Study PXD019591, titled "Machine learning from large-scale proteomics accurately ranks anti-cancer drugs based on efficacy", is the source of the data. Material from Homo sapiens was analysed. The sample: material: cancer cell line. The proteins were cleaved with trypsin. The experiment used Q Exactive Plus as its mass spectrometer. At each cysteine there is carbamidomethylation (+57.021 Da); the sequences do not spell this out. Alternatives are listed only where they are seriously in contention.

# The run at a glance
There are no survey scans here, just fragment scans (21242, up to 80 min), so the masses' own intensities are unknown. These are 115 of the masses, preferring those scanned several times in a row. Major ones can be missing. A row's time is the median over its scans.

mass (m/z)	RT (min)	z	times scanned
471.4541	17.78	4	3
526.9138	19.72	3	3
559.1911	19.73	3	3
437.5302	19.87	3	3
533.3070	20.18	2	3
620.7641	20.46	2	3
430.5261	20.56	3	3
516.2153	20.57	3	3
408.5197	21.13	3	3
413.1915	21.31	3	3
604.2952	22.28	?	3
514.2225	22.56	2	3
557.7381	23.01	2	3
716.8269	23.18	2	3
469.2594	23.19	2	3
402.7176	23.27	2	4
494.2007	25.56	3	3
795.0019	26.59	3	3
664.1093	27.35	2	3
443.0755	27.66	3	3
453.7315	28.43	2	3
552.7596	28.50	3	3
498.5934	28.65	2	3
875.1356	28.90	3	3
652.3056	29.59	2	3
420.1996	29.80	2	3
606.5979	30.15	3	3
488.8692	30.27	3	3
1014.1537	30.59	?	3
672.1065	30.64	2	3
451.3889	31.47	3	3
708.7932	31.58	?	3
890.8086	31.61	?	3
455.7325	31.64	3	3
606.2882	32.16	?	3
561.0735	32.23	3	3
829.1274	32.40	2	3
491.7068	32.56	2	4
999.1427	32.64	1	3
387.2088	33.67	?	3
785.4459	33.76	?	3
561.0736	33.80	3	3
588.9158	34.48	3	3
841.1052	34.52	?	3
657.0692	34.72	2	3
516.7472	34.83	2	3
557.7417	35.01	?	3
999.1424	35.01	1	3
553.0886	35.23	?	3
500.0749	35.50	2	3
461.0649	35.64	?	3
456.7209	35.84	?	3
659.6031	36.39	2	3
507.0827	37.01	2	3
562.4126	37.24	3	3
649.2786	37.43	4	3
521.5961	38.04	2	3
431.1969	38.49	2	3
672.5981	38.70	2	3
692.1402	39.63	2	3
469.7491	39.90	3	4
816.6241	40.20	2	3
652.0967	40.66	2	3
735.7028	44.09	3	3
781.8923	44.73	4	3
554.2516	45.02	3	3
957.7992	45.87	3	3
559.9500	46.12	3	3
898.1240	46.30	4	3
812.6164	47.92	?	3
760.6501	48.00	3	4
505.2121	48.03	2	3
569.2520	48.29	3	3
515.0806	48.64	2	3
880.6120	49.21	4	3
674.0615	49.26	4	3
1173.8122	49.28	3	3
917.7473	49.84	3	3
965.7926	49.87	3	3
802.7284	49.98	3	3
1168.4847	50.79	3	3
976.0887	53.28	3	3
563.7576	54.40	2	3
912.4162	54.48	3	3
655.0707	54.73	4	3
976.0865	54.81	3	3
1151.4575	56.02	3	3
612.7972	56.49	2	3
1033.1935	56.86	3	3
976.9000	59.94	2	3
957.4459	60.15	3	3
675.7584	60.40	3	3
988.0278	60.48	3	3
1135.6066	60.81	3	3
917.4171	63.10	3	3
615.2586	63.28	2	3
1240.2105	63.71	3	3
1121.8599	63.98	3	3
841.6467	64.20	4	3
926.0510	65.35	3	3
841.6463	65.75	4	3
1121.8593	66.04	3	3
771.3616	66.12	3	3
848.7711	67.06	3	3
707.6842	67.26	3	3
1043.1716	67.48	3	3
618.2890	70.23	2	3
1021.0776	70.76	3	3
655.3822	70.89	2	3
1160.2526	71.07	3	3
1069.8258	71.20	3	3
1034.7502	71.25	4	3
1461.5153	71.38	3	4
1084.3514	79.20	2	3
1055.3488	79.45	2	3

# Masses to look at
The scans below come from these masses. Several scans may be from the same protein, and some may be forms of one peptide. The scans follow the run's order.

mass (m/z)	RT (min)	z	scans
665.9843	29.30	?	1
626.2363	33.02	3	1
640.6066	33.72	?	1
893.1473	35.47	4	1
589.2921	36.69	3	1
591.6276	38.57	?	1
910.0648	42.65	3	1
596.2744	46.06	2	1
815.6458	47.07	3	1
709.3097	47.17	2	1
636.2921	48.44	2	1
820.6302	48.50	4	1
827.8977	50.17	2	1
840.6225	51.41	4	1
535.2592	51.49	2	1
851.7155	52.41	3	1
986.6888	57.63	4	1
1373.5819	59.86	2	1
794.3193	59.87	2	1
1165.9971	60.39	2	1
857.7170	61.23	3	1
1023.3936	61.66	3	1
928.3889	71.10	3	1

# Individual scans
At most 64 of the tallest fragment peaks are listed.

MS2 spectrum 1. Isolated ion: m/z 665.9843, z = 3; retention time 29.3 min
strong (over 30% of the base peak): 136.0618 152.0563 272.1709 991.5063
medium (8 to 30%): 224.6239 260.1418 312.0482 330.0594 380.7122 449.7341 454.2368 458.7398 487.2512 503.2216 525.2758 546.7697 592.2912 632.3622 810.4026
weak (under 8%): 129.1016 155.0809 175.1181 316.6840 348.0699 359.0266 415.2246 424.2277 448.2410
Likeliest peptide: RGPHALQSSGPPSTPSS(ph)PR
ID confidence: 0.90
Close rivals: RGPHALQSSGPPSTPS(ph)SPR (prob. 0.05)
Same sequence; the site is what is uncertain.
What each peak is (first sequence):
m/z 155.0809: int. GP
m/z 175.1181: y1
m/z 224.6239: b4^2+
m/z 260.1418: b5^2+
m/z 272.1709: y2
m/z 316.6840: b6^2+
m/z 380.7122: b7^2+
m/z 415.2246: b8-H2O^2+
m/z 424.2277: b8^2+
m/z 448.2410: b4
m/z 454.2368: y9-H3PO4^2+
m/z 458.7398: b9-H2O^2+
m/z 487.2512: b10-H2O^2+
m/z 503.2216: y9^2+
m/z 525.2758: y5-H3PO4
m/z 632.3622: b6
m/z 810.4026: y8-H3PO4
m/z 991.5063: b10

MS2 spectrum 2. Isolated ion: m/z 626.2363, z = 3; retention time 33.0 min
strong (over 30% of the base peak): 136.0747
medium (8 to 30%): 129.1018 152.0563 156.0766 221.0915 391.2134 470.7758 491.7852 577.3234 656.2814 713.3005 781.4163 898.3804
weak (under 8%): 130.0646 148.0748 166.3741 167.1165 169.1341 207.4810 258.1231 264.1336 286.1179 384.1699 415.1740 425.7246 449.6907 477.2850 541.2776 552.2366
Likeliest peptide: YGDGGSS(ph)FQSTTGHCVH
ID confidence: 0.45
Close rivals: YGDGGS(ph)SFQSTTGHCVH (prob. 0.40)
Same sequence; the site is what is uncertain.
What each peak is (first sequence):
m/z 136.0747: imm(Y)
m/z 156.0766: y1
m/z 221.0915: b2
m/z 415.1740: y3
m/z 449.6907: y8^2+
m/z 552.2366: y4
m/z 898.3804: y8

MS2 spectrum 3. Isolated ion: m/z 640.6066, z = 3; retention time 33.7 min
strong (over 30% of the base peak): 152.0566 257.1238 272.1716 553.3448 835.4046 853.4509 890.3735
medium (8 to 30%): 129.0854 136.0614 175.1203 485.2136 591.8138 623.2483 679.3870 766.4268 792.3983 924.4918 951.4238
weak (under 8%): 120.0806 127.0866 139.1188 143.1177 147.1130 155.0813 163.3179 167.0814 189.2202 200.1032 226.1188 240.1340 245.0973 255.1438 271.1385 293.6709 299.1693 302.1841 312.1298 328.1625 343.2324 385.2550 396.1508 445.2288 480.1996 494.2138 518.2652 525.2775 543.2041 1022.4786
Likeliest peptide: GPHALQSSGPPST(ph)PSS(ph)PR
ID confidence: 0.55
Close rivals: GPHALQSSGPPS(ph)TPSS(ph)PR (prob. 0.30)
Same sequence; the site is what is uncertain.
What each peak is (first sequence):
m/z 127.0866: a2
m/z 155.0813: b2
m/z 175.1203: y1
m/z 255.1438: y2-NH3
m/z 272.1716: y2
m/z 312.1298: y5^2+
m/z 494.2138: y9-H3PO4^2+
m/z 525.2775: y5-H3PO4
m/z 543.2041: y9^2+
m/z 623.2483: y5
m/z 835.4046: b9
m/z 890.3735: y8-H3PO4

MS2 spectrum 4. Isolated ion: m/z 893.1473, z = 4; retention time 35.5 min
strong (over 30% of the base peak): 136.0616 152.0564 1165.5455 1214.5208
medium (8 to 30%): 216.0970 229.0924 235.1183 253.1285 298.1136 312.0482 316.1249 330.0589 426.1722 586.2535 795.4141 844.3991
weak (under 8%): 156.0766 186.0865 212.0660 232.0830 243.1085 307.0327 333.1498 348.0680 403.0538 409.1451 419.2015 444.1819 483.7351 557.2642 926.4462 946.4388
Likeliest peptide: NNSQIASGQNQPQAAAGSHQLSMGQPHNAAGPS(ph)PH
ID confidence: 0.90
What each peak is:
m/z 156.0766: y1
m/z 186.0865: int. GQ
m/z 212.0660: b2-NH3
m/z 216.0970: int. SQ
m/z 229.0924: b2
m/z 235.1183: y2-H2O
m/z 243.1085: int. QN
m/z 253.1285: y2
m/z 298.1136: b3-H2O
m/z 316.1249: b3
m/z 419.2015: y4-H3PO4
m/z 426.1722: b4-H2O
m/z 444.1819: b4
m/z 483.7351: y10-H3PO4^2+
m/z 557.2642: b5
m/z 946.4388: y19-H3PO4^2+
m/z 1165.5455: y24-H3PO4^2+
m/z 1214.5208: y24^2+

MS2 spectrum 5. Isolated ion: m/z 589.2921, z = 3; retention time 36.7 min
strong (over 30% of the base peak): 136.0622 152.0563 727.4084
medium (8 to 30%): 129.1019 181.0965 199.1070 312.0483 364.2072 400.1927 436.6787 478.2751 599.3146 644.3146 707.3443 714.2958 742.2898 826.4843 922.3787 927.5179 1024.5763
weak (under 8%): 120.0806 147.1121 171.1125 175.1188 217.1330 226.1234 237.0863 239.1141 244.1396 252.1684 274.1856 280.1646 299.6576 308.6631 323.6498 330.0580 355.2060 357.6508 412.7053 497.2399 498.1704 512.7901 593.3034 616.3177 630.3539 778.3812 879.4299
Likeliest peptide: SRSS(ph)PFPTVPTRPEK
ID confidence: 0.70
Close rivals: SRS(ph)SPFPTVPTRPEK (prob. 0.25)
Same sequence; the site is what is uncertain.
What each peak is (first sequence):
m/z 120.0806: imm(F)
m/z 129.1019: y1-H2O
m/z 147.1121: y1
m/z 171.1125: int. PT-CO
m/z 181.0965: int. PT-H2O
m/z 199.1070: int. PT
m/z 244.1396: b2
m/z 355.2060: y6-H2O^2+
m/z 364.2072: y6^2+
m/z 400.1927: b4-H3PO4
m/z 497.2399: b5-H3PO4
m/z 498.1704: b4
m/z 512.7901: y9^2+
m/z 630.3539: y5
m/z 644.3146: b6-H3PO4
m/z 714.2958: a6
m/z 727.4084: y6
m/z 742.2898: b6
m/z 826.4843: y7
m/z 922.3787: b8-H2O
m/z 927.5179: y8
m/z 1024.5763: y9

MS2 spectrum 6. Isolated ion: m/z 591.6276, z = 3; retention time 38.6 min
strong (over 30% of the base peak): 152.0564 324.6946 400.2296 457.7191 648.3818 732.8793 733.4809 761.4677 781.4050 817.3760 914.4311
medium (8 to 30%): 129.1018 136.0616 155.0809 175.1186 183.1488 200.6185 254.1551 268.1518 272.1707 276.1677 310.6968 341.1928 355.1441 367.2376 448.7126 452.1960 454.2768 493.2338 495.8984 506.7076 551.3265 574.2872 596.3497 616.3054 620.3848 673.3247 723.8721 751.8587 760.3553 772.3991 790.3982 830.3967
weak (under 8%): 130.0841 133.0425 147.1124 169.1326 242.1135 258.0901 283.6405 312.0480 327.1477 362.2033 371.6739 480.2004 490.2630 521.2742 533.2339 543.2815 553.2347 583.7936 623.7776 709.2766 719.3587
Likeliest peptide: LPSRPPLPGSGGS(ph)QSGAK
ID confidence: 0.80
Close rivals: LPSRPPLPGS(ph)GGSQSGAK (prob. 0.15)
Same sequence; the site is what is uncertain.
What each peak is (first sequence):
m/z 129.1018: y1-H2O
m/z 130.0841: y1-NH3
m/z 147.1124: y1
m/z 155.0809: int. PG
m/z 183.1488: a2
m/z 242.1135: int. PGS
m/z 276.1677: b5^2+
m/z 324.6946: b6^2+
m/z 341.1928: int. PSR
m/z 362.2033: y4
m/z 454.2768: b4
m/z 457.7191: y11-H3PO4^2+
m/z 490.2630: y5
m/z 506.7076: y11^2+
m/z 551.3265: b5
m/z 616.3054: y7-H3PO4
m/z 620.3848: a6
m/z 648.3818: b6
m/z 673.3247: y8-H3PO4
m/z 732.8793: y16-H3PO4^2+
m/z 760.3553: y9-H3PO4
m/z 761.4677: b7
m/z 781.4050: y17-H3PO4^2+
m/z 817.3760: y10-H3PO4
m/z 830.3967: y17^2+
m/z 914.4311: y11-H3PO4

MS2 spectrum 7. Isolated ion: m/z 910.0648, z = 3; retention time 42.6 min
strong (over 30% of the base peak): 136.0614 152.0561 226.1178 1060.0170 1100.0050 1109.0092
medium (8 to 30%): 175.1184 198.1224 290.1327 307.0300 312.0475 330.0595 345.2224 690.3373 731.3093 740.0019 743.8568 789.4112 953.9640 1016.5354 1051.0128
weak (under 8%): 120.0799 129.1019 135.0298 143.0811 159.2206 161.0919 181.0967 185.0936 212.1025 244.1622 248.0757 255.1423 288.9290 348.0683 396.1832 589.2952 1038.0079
Likeliest peptide: STPQPPS(ph)GKTT(ph)PNSGDVQVTEDAVR
ID confidence: 0.40
Close rivals: STPQPPSGKT(ph)T(ph)PNSGDVQVTEDAVR (prob. 0.15); STPQPPS(ph)GKT(ph)TPNSGDVQVTEDAVR (prob. 0.10); ST(ph)PQPPSGKTT(ph)PNSGDVQVTEDAVR (prob. 0.05)
Same sequence; the site is what is uncertain.
What each peak is (first sequence):
m/z 161.0919: a2
m/z 175.1184: y1
m/z 345.2224: y3
m/z 396.1832: b4-H2O
m/z 589.2952: y5
m/z 690.3373: y6
m/z 743.8568: y14^2+
m/z 789.4112: y7
m/z 1016.5354: y9
m/z 1109.0092: y21-H3PO4^2+

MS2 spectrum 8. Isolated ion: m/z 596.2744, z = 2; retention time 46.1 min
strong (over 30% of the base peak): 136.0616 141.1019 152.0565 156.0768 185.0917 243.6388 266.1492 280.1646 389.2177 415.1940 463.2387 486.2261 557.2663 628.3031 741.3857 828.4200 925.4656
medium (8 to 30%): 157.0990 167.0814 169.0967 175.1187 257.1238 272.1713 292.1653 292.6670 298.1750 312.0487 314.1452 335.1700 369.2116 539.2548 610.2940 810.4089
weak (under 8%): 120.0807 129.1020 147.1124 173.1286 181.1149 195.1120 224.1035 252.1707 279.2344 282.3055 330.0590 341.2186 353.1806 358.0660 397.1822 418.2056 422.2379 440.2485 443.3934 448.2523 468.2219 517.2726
Likeliest peptide: S(ph)VPSIAAATGTH
ID confidence: 0.99
What each peak is:
m/z 156.0768: y1
m/z 167.0814: int. PS-H2O
m/z 169.0967: b2-H3PO4
m/z 185.0917: int. PS
m/z 257.1238: y2
m/z 266.1492: b3-H3PO4
m/z 280.1646: int. PSI-H2O
m/z 298.1750: int. PSI
m/z 314.1452: y3
m/z 353.1806: b4-H3PO4
m/z 369.2116: int. PSIA
m/z 397.1822: y4-H2O
m/z 415.1940: y4
m/z 440.2485: int. PSIAA
m/z 463.2387: y10^2+
m/z 468.2219: y5-H2O
m/z 486.2261: y5
m/z 539.2548: y6-H2O
m/z 557.2663: y6
m/z 610.2940: y7-H2O
m/z 628.3031: y7
m/z 741.3857: y8
m/z 810.4089: y9-H2O
m/z 828.4200: y9
m/z 925.4656: y10

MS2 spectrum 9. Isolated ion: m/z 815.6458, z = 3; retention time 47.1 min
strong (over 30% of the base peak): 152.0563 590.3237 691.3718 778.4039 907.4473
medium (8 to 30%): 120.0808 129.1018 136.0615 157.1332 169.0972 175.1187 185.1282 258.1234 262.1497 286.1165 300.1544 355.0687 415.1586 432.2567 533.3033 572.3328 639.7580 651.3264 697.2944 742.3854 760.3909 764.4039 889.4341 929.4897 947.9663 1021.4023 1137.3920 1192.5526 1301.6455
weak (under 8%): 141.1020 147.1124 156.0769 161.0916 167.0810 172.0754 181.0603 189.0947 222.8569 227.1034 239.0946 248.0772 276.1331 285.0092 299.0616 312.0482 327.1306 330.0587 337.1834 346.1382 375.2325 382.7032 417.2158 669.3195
Likeliest peptide: LADMEHSS(ph)GESS(ph)FESTGTGLSR
ID confidence: 0.25
Close rivals: LADMEHS(ph)SGESS(ph)FESTGTGLSR (prob. 0.25); LADMEHSS(ph)GES(ph)SFESTGTGLSR (prob. 0.20); LADMEHS(ph)SGES(ph)SFESTGTGLSR (prob. 0.20)
Same sequence; the site is what is uncertain.
What each peak is (first sequence):
m/z 120.0808: imm(F)
m/z 157.1332: a2
m/z 175.1187: y1
m/z 185.1282: b2
m/z 262.1497: y2
m/z 300.1544: b3
m/z 337.1834: y7-H2O^2+
m/z 375.2325: y3
m/z 432.2567: y4
m/z 533.3033: y5
m/z 590.3237: y6
m/z 691.3718: y7
m/z 697.2944: b6
m/z 760.3909: y8-H2O
m/z 778.4039: y8
m/z 889.4341: y9-H2O
m/z 907.4473: y9
m/z 1137.3920: b10

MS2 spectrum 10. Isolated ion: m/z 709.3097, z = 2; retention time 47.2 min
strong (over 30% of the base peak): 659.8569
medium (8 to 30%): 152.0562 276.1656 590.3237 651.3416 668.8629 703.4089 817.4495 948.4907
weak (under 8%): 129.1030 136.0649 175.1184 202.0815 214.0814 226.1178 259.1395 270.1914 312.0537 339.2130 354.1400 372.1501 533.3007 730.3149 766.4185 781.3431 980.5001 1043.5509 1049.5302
Likeliest peptide: SGS(ph)GTMNLGGSLTR
ID confidence: 0.60
Close rivals: S(ph)GSGTMNLGGSLTR (prob. 0.35)
Same sequence; the site is what is uncertain.
What each peak is (first sequence):
m/z 175.1184: y1
m/z 202.0815: int. GGS
m/z 214.0814: b3-H3PO4
m/z 259.1395: y2-NH3
m/z 276.1656: y2
m/z 372.1501: b5-H3PO4
m/z 533.3007: y5
m/z 590.3237: y6
m/z 703.4089: y7
m/z 730.3149: b8-H3PO4
m/z 817.4495: y8
m/z 948.4907: y9
m/z 1049.5302: y10

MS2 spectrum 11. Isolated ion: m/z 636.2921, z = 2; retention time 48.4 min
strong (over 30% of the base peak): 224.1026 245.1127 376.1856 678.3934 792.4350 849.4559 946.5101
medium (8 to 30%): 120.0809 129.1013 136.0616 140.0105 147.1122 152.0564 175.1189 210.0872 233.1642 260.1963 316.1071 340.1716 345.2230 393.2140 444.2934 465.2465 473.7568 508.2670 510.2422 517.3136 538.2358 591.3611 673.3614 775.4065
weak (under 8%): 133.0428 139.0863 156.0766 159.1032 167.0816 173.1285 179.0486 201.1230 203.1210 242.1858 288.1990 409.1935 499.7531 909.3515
Likeliest peptide: ASS(ph)PGNSFVGLR
ID confidence: 0.95
Close rivals: AS(ph)SPGNSFVGLR (prob. 0.05)
Same sequence; the site is what is uncertain.
What each peak is (first sequence):
m/z 120.0809: imm(F)
m/z 175.1189: y1
m/z 288.1990: y2
m/z 345.2230: y3
m/z 444.2934: y4
m/z 465.2465: y9-NH3^2+
m/z 473.7568: y9^2+
m/z 508.2670: y10-H3PO4^2+
m/z 591.3611: y5
m/z 678.3934: y6
m/z 775.4065: y7-NH3
m/z 792.4350: y7
m/z 849.4559: y8
m/z 909.3515: b9-H2O
m/z 946.5101: y9

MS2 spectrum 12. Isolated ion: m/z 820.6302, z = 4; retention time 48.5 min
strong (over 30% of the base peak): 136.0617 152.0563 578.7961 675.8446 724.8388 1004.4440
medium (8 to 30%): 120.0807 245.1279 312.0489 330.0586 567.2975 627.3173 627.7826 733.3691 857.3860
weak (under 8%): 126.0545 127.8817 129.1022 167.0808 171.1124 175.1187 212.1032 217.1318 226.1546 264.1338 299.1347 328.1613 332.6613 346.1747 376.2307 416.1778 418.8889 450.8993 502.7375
Likeliest peptide: KSDHGNAFFPNSPSPFTPPPPQTPS(ph)PHGTR
ID confidence: 0.90
What each peak is:
m/z 120.0807: imm(F)
m/z 175.1187: y1
m/z 212.1032: int. PN
m/z 217.1318: int. FP-CO
m/z 245.1279: int. FP
m/z 299.1347: int. PNS
m/z 346.1747: int. PFT
m/z 416.1778: y7^2+
m/z 502.7375: b9^2+
m/z 567.2975: y5
m/z 578.7961: y11-H3PO4^2+
m/z 627.3173: y12-H3PO4^2+
m/z 627.7826: y11^2+
m/z 675.8446: y13-H3PO4^2+
m/z 724.8388: y13^2+
m/z 733.3691: y7-H3PO4
m/z 857.3860: b8
m/z 1004.4440: b9

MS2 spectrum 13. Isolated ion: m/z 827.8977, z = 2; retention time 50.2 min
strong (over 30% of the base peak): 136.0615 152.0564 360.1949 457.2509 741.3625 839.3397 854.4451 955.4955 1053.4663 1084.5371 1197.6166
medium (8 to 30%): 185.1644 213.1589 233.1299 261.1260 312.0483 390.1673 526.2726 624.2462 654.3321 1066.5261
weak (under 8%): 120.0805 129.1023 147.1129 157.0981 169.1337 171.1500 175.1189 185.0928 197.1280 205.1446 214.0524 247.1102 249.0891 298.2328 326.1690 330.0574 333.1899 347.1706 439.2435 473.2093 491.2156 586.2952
Likeliest peptide: LVM(ox)LETLSQS(ph)PQGR
ID confidence: 0.99
What each peak is:
m/z 175.1189: y1
m/z 185.1644: a2
m/z 213.1589: b2
m/z 233.1299: int. M(ox)L-CO
m/z 247.1102: int. VM(ox)
m/z 261.1260: int. M(ox)L
m/z 360.1949: b3
m/z 390.1673: int. M(ox)LE
m/z 439.2435: y4-H2O
m/z 457.2509: y4
m/z 491.2156: int. M(ox)LET
m/z 526.2726: y5-H3PO4
m/z 624.2462: y5
m/z 654.3321: y6-H3PO4
m/z 741.3625: y7-H3PO4
m/z 839.3397: y7
m/z 854.4451: y8-H3PO4
m/z 955.4955: y9-H3PO4
m/z 1053.4663: y9
m/z 1084.5371: y10-H3PO4
m/z 1197.6166: b11-H3PO4

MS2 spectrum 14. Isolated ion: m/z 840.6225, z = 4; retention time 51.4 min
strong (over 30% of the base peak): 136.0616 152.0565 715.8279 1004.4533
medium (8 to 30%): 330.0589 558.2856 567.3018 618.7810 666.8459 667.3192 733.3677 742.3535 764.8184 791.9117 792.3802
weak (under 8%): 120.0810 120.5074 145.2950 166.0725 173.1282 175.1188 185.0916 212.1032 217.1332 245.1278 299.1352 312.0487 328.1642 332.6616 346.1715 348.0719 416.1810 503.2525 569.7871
Against scan 12, this peptide measures about 79.97 Da heavier. Recurring here: that scan's b9, y1, y5 and y7^2+. Moved by the same mass, divided by the ion's charge: scan 12's y13^2+ to 764.8184.
Likeliest peptide: KSDHGNAFFPNSPSPFTPPPPQT(ph)PS(ph)PHGTR
ID confidence: 0.90
What each peak is:
m/z 120.0810: imm(F)
m/z 175.1188: y1
m/z 299.1352: int. PNS
m/z 416.1810: y7^2+
m/z 567.3018: y5
m/z 618.7810: y11-H3PO4^2+
m/z 667.3192: y12-H3PO4^2+
m/z 715.8279: y13-H3PO4^2+
m/z 733.3677: y7-H3PO4
m/z 764.8184: y13^2+
m/z 792.3802: b15^2+
m/z 1004.4533: b9

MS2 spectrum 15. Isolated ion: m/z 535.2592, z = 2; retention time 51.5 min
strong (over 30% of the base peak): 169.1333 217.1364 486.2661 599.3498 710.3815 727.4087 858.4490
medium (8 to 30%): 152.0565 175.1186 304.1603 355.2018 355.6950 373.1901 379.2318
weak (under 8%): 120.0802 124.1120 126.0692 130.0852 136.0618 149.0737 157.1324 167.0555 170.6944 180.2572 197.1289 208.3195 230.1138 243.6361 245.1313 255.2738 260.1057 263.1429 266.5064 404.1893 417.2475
Likeliest peptide: IMQLS(ph)LER
ID confidence: 0.99
What each peak is:
m/z 175.1186: y1
m/z 217.1364: a2
m/z 243.6361: y4-H3PO4^2+
m/z 245.1313: b2
m/z 260.1057: int. MQ
m/z 304.1603: y2
m/z 373.1901: b3
m/z 404.1893: y6-H2O^2+
m/z 417.2475: y3
m/z 599.3498: y5-H3PO4
m/z 727.4087: y6-H3PO4
m/z 858.4490: y7-H3PO4

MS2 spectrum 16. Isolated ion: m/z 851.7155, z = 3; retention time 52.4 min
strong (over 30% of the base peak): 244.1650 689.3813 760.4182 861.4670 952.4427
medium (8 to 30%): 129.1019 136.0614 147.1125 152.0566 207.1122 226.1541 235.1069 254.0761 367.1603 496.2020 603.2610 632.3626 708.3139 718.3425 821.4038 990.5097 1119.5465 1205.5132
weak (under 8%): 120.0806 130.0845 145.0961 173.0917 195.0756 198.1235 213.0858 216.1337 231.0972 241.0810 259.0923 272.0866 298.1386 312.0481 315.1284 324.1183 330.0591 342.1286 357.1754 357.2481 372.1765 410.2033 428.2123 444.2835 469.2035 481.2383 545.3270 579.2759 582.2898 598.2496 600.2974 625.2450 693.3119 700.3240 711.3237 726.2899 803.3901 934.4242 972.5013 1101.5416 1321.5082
Likeliest peptide: SFSKEELMSS(ph)DLEETAGSTSIPK
ID confidence: 0.70
Close rivals: SFSKEELMS(ph)SDLEETAGSTSIPK (prob. 0.25)
Same sequence; the site is what is uncertain.
What each peak is (first sequence):
m/z 120.0806: imm(F)
m/z 129.1019: y1-H2O
m/z 130.0845: y1-NH3
m/z 145.0961: int. TA-CO
m/z 147.1125: y1
m/z 173.0917: int. TA
m/z 198.1235: int. SK-H2O
m/z 207.1122: a2
m/z 213.0858: int. ET-H2O
m/z 216.1337: int. SK
m/z 226.1541: y2-H2O
m/z 231.0972: int. ET
m/z 235.1069: b2
m/z 241.0810: int. EE-H2O
m/z 244.1650: y2
m/z 259.0923: int. EE
m/z 357.2481: y3
m/z 372.1765: int. EEL
m/z 444.2835: y4
m/z 545.3270: y5
m/z 579.2759: b5
m/z 632.3626: y6
m/z 689.3813: y7
m/z 708.3139: b6
m/z 760.4182: y8
m/z 803.3901: b7-H2O
m/z 821.4038: b7
m/z 861.4670: y9
m/z 934.4242: b8-H2O
m/z 952.4427: b8
m/z 972.5013: y10-H2O
m/z 990.5097: y10
m/z 1101.5416: y11-H2O
m/z 1119.5465: y11
m/z 1321.5082: b11

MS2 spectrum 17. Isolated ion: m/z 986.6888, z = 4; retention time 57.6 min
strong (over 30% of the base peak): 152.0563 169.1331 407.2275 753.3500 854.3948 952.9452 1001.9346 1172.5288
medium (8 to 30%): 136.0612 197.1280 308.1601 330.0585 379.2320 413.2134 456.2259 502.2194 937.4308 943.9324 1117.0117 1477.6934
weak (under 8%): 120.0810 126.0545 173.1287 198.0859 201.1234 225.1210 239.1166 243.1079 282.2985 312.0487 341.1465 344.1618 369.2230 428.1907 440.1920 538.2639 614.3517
Likeliest peptide: (pyro)-QVPVMQGTGM(ox)QGASIQGGSQPGGFS(ph)PGQNQVTPQDHEK
ID confidence: 0.55
What each peak is:
m/z 120.0810: imm(F)
m/z 169.1331: int. VP-CO
m/z 173.1287: int. SI-CO
m/z 197.1280: int. VP
m/z 201.1234: int. SI
m/z 243.1079: int. QN
m/z 308.1601: b3
m/z 341.1465: int. PQD
m/z 379.2320: a4
m/z 407.2275: b4
m/z 413.2134: y3
m/z 428.1907: int. GQNQ
m/z 456.2259: int. PVMQ
m/z 538.2639: b5
m/z 753.3500: y6
m/z 854.3948: y7
m/z 952.9452: y18-H3PO4^2+
m/z 1001.9346: y18^2+
m/z 1477.6934: y13

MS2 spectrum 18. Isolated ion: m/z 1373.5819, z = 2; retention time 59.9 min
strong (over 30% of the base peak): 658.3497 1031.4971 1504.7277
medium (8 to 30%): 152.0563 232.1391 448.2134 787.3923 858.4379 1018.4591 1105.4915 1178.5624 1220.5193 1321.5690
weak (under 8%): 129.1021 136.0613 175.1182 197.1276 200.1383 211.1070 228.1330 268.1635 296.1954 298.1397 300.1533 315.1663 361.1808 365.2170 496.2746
Likeliest peptide: GVSGEIS(ph)DTELEQTDSCAEPLSEGR
ID confidence: 0.35
Close rivals: GVS(ph)GEISDTELEQTDSCAEPLSEGR (prob. 0.35); GVSGEISDT(ph)ELEQTDSCAEPLSEGR (prob. 0.20)
Same sequence; the site is what is uncertain.
What each peak is (first sequence):
m/z 129.1021: a2
m/z 175.1182: y1
m/z 232.1391: y2
m/z 298.1397: int. AEP
m/z 300.1533: int. GEI
m/z 361.1808: y3
m/z 448.2134: y4
m/z 658.3497: y6
m/z 787.3923: y7
m/z 858.4379: y8
m/z 1018.4591: y9
m/z 1105.4915: y10
m/z 1220.5193: y11
m/z 1321.5690: y12

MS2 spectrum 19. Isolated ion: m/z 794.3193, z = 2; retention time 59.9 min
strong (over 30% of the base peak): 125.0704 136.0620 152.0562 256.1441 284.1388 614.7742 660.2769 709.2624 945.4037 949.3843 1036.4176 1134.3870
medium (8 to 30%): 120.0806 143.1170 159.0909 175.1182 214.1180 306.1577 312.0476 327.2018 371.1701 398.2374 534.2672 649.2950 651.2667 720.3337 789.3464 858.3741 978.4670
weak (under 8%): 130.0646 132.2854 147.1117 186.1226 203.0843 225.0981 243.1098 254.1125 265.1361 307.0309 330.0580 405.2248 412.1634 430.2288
Likeliest peptide: GLPWSCS(ph)ADEVMR
ID confidence: 0.98
What each peak is:
m/z 143.1170: a2
m/z 159.0909: imm(W)
m/z 175.1182: y1
m/z 256.1441: int. PW-CO
m/z 284.1388: int. PW
m/z 306.1577: y2
m/z 371.1701: int. PWS
m/z 405.2248: y3
m/z 534.2672: y4
m/z 649.2950: y5
m/z 660.2769: y11-H3PO4^2+
m/z 709.2624: y11^2+
m/z 720.3337: y6
m/z 789.3464: y7-H3PO4
m/z 949.3843: y8-H3PO4
m/z 1036.4176: y9-H3PO4
m/z 1134.3870: y9

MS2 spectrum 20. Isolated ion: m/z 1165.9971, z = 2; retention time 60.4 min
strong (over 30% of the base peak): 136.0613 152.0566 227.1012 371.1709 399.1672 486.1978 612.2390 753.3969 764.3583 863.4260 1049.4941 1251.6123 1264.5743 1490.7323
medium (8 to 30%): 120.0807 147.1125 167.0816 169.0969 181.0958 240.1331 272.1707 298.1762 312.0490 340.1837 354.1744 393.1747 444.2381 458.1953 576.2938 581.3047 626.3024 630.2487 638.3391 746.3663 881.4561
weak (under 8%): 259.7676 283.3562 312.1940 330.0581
Likeliest peptide: (pyro)-QASFSGS(ph)PEISQGEVGMDQSVK
ID confidence: 0.45
Close rivals: (pyro)-QAS(ph)FSGSPEISQGEVGMDQSVK (prob. 0.25); (pyro)-QASFS(ph)GSPEISQGEVGMDQSVK (prob. 0.20)
Same sequence; the site is what is uncertain.
What each peak is (first sequence):
m/z 120.0807: imm(F)
m/z 147.1125: y1
m/z 227.1012: int. PE
m/z 340.1837: int. PEI
m/z 393.1747: int. ASFS
m/z 399.1672: b4-H2O
m/z 444.2381: y4-NH3
m/z 486.1978: b5-H2O
m/z 576.2938: y5
m/z 630.2487: b7-H3PO4
m/z 764.3583: y7
m/z 863.4260: y8
m/z 1049.4941: y10
m/z 1264.5743: y12

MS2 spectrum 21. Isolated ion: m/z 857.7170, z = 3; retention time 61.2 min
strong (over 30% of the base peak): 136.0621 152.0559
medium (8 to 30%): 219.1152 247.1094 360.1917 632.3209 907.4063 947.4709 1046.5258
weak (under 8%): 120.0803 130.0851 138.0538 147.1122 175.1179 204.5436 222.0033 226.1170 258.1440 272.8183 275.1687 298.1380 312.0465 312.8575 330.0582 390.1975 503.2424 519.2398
Likeliest peptide: M(ox)VIQGPSS(ph)PQGEAM(ox)VTDVLEDQK
ID confidence: 0.70
Close rivals: M(ox)VIQGPS(ph)SPQGEAM(ox)VTDVLEDQK (prob. 0.20)
Same sequence; the site is what is uncertain.
What each peak is (first sequence):
m/z 130.0851: y1-NH3
m/z 147.1122: y1
m/z 219.1152: a2
m/z 226.1170: int. PQ
m/z 247.1094: b2
m/z 258.1440: y2-NH3
m/z 275.1687: y2
m/z 360.1917: b3
m/z 390.1975: y3
m/z 519.2398: y4
m/z 632.3209: y5
m/z 947.4709: y8
m/z 1046.5258: y9

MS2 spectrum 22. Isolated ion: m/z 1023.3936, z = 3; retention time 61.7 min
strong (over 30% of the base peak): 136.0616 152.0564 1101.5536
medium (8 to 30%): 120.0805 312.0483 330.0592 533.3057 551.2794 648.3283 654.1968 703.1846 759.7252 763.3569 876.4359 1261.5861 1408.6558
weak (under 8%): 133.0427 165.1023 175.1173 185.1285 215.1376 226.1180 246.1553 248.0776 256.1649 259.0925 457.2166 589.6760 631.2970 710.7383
Likeliest peptide: AMDNHS(ph)DS(ph)EEELAAFCPQLDDSTVAR
ID confidence: 0.90
What each peak is:
m/z 120.0805: imm(F)
m/z 133.0427: imm(C(cam))
m/z 175.1173: y1
m/z 185.1285: int. LA
m/z 226.1180: int. PQ
m/z 246.1553: y2
m/z 256.1649: int. LAA
m/z 259.0925: int. EE
m/z 533.3057: y5
m/z 551.2794: y10^2+
m/z 589.6760: b10-H3PO4^2+
m/z 631.2970: y11^2+
m/z 648.3283: y6
m/z 654.1968: b11-H3PO4^2+
m/z 703.1846: b11^2+
m/z 710.7383: b12-H3PO4^2+
m/z 759.7252: b12^2+
m/z 763.3569: y7
m/z 876.4359: y8
m/z 1101.5536: y10
m/z 1261.5861: y11
m/z 1408.6558: y12

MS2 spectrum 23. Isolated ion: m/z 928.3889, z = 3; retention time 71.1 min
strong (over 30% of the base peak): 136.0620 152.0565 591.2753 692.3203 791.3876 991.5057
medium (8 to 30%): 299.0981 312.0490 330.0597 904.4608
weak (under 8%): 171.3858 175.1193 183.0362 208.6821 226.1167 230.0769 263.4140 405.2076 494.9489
Likeliest peptide: DNS(ph)IS(ph)PESDVDTASTISLVTGETER
ID confidence: 0.45
Close rivals: DNSIS(ph)PESDVDTAS(ph)TISLVTGETER (prob. 0.10); DNSISPES(ph)DVDTAS(ph)TISLVTGETER (prob. 0.05)
Same sequence; the site is what is uncertain.
What each peak is (first sequence):
m/z 175.1193: y1
m/z 230.0769: b2
m/z 299.0981: b3-H3PO4
m/z 405.2076: y3
m/z 591.2753: y5
m/z 692.3203: y6
m/z 791.3876: y7
m/z 904.4608: y8
m/z 991.5057: y9

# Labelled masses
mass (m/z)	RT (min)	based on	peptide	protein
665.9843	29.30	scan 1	RGPHALQSSGPPSTPSS(ph)PR (site uncertain)	HIVEP2
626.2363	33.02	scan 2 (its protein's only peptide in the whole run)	YGDGGSS(ph)FQSTTGHCVH (site uncertain)	HNRNPH2 (rests on one peptide)
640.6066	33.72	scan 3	GPHALQSSGPPST(ph)PSS(ph)PR (site uncertain)	HIVEP2
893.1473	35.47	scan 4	NNSQIASGQNQPQAAAGSHQLSMGQPHNAAGPS(ph)PH	ARHGAP17
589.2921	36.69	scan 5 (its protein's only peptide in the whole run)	SRSS(ph)PFPTVPTRPEK (site uncertain)	GATAD1 (rests on one peptide)
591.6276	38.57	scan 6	LPSRPPLPGSGGS(ph)QSGAK (site uncertain)	PPME1
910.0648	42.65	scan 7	STPQPPS(ph)GKTT(ph)PNSGDVQVTEDAVR (only a guess)	GTF2F1, if the peptide is right
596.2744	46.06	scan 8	S(ph)VPSIAAATGTH	AMOTL1
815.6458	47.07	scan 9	LADMEHSS(ph)GESS(ph)FESTGTGLSR (site uncertain)	HIVEP2
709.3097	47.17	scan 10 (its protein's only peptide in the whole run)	SGS(ph)GTMNLGGSLTR (site uncertain)	CAPZB (rests on one peptide)
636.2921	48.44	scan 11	ASS(ph)PGNSFVGLR (site uncertain)	TP53BP1
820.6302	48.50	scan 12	KSDHGNAFFPNSPSPFTPPPPQTPS(ph)PHGTR	SOS1
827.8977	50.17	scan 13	LVM(ox)LETLSQS(ph)PQGR	PCBP1
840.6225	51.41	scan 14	KSDHGNAFFPNSPSPFTPPPPQT(ph)PS(ph)PHGTR	SOS1
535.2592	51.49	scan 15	IMQLS(ph)LER	AMOTL1
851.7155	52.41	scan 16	SFSKEELMSS(ph)DLEETAGSTSIPK (site uncertain)	NOP56
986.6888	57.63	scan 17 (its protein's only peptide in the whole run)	(pyro)-QVPVMQGTGM(ox)QGASIQGGSQPGGFS(ph)PGQNQVTPQDHEK (uncertain)	CSTF2, if the peptide is right (rests on one peptide)
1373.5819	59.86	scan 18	GVSGEIS(ph)DTELEQTDSCAEPLSEGR (site uncertain)	PARN
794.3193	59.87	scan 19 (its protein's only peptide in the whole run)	GLPWSCS(ph)ADEVMR	HNRNPH2 (rests on one peptide)
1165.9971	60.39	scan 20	(pyro)-QASFSGS(ph)PEISQGEVGMDQSVK (site uncertain)	HIVEP2
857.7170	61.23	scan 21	M(ox)VIQGPSS(ph)PQGEAM(ox)VTDVLEDQK (site uncertain)	TP53BP1
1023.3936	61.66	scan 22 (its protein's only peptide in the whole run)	AMDNHS(ph)DS(ph)EEELAAFCPQLDDSTVAR	RETREG3 (rests on one peptide)
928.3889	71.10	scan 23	DNS(ph)IS(ph)PESDVDTASTISLVTGETER (only a guess)	CEP170, if the peptide is right

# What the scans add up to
- Scans 1, 3, 9 and 20: 4 peptides of Transcription factor HIVEP2 (HIVEP2, P31629). These scans cover residues 944-965, 1083-1104 and 2285-2303 of its 2446 residues.
- Scans 2 and 19: 2 peptides of Heterogeneous nuclear ribonucleoprotein H2 (HNRNPH2, P55795). These scans cover residues 17-29 and 276-292 of its 449 residues.
- Scans 8 and 15: 2 peptides of Angiomotin-like protein 1 (AMOTL1, Q8IY63). These scans cover residues 265-272 and 793-804 of its 956 residues.
- Scans 11 and 21: 2 peptides of TP53-binding protein 1 (TP53BP1, Q12888). These scans cover residues 1107-1129 and 1479-1490 of its 1972 residues.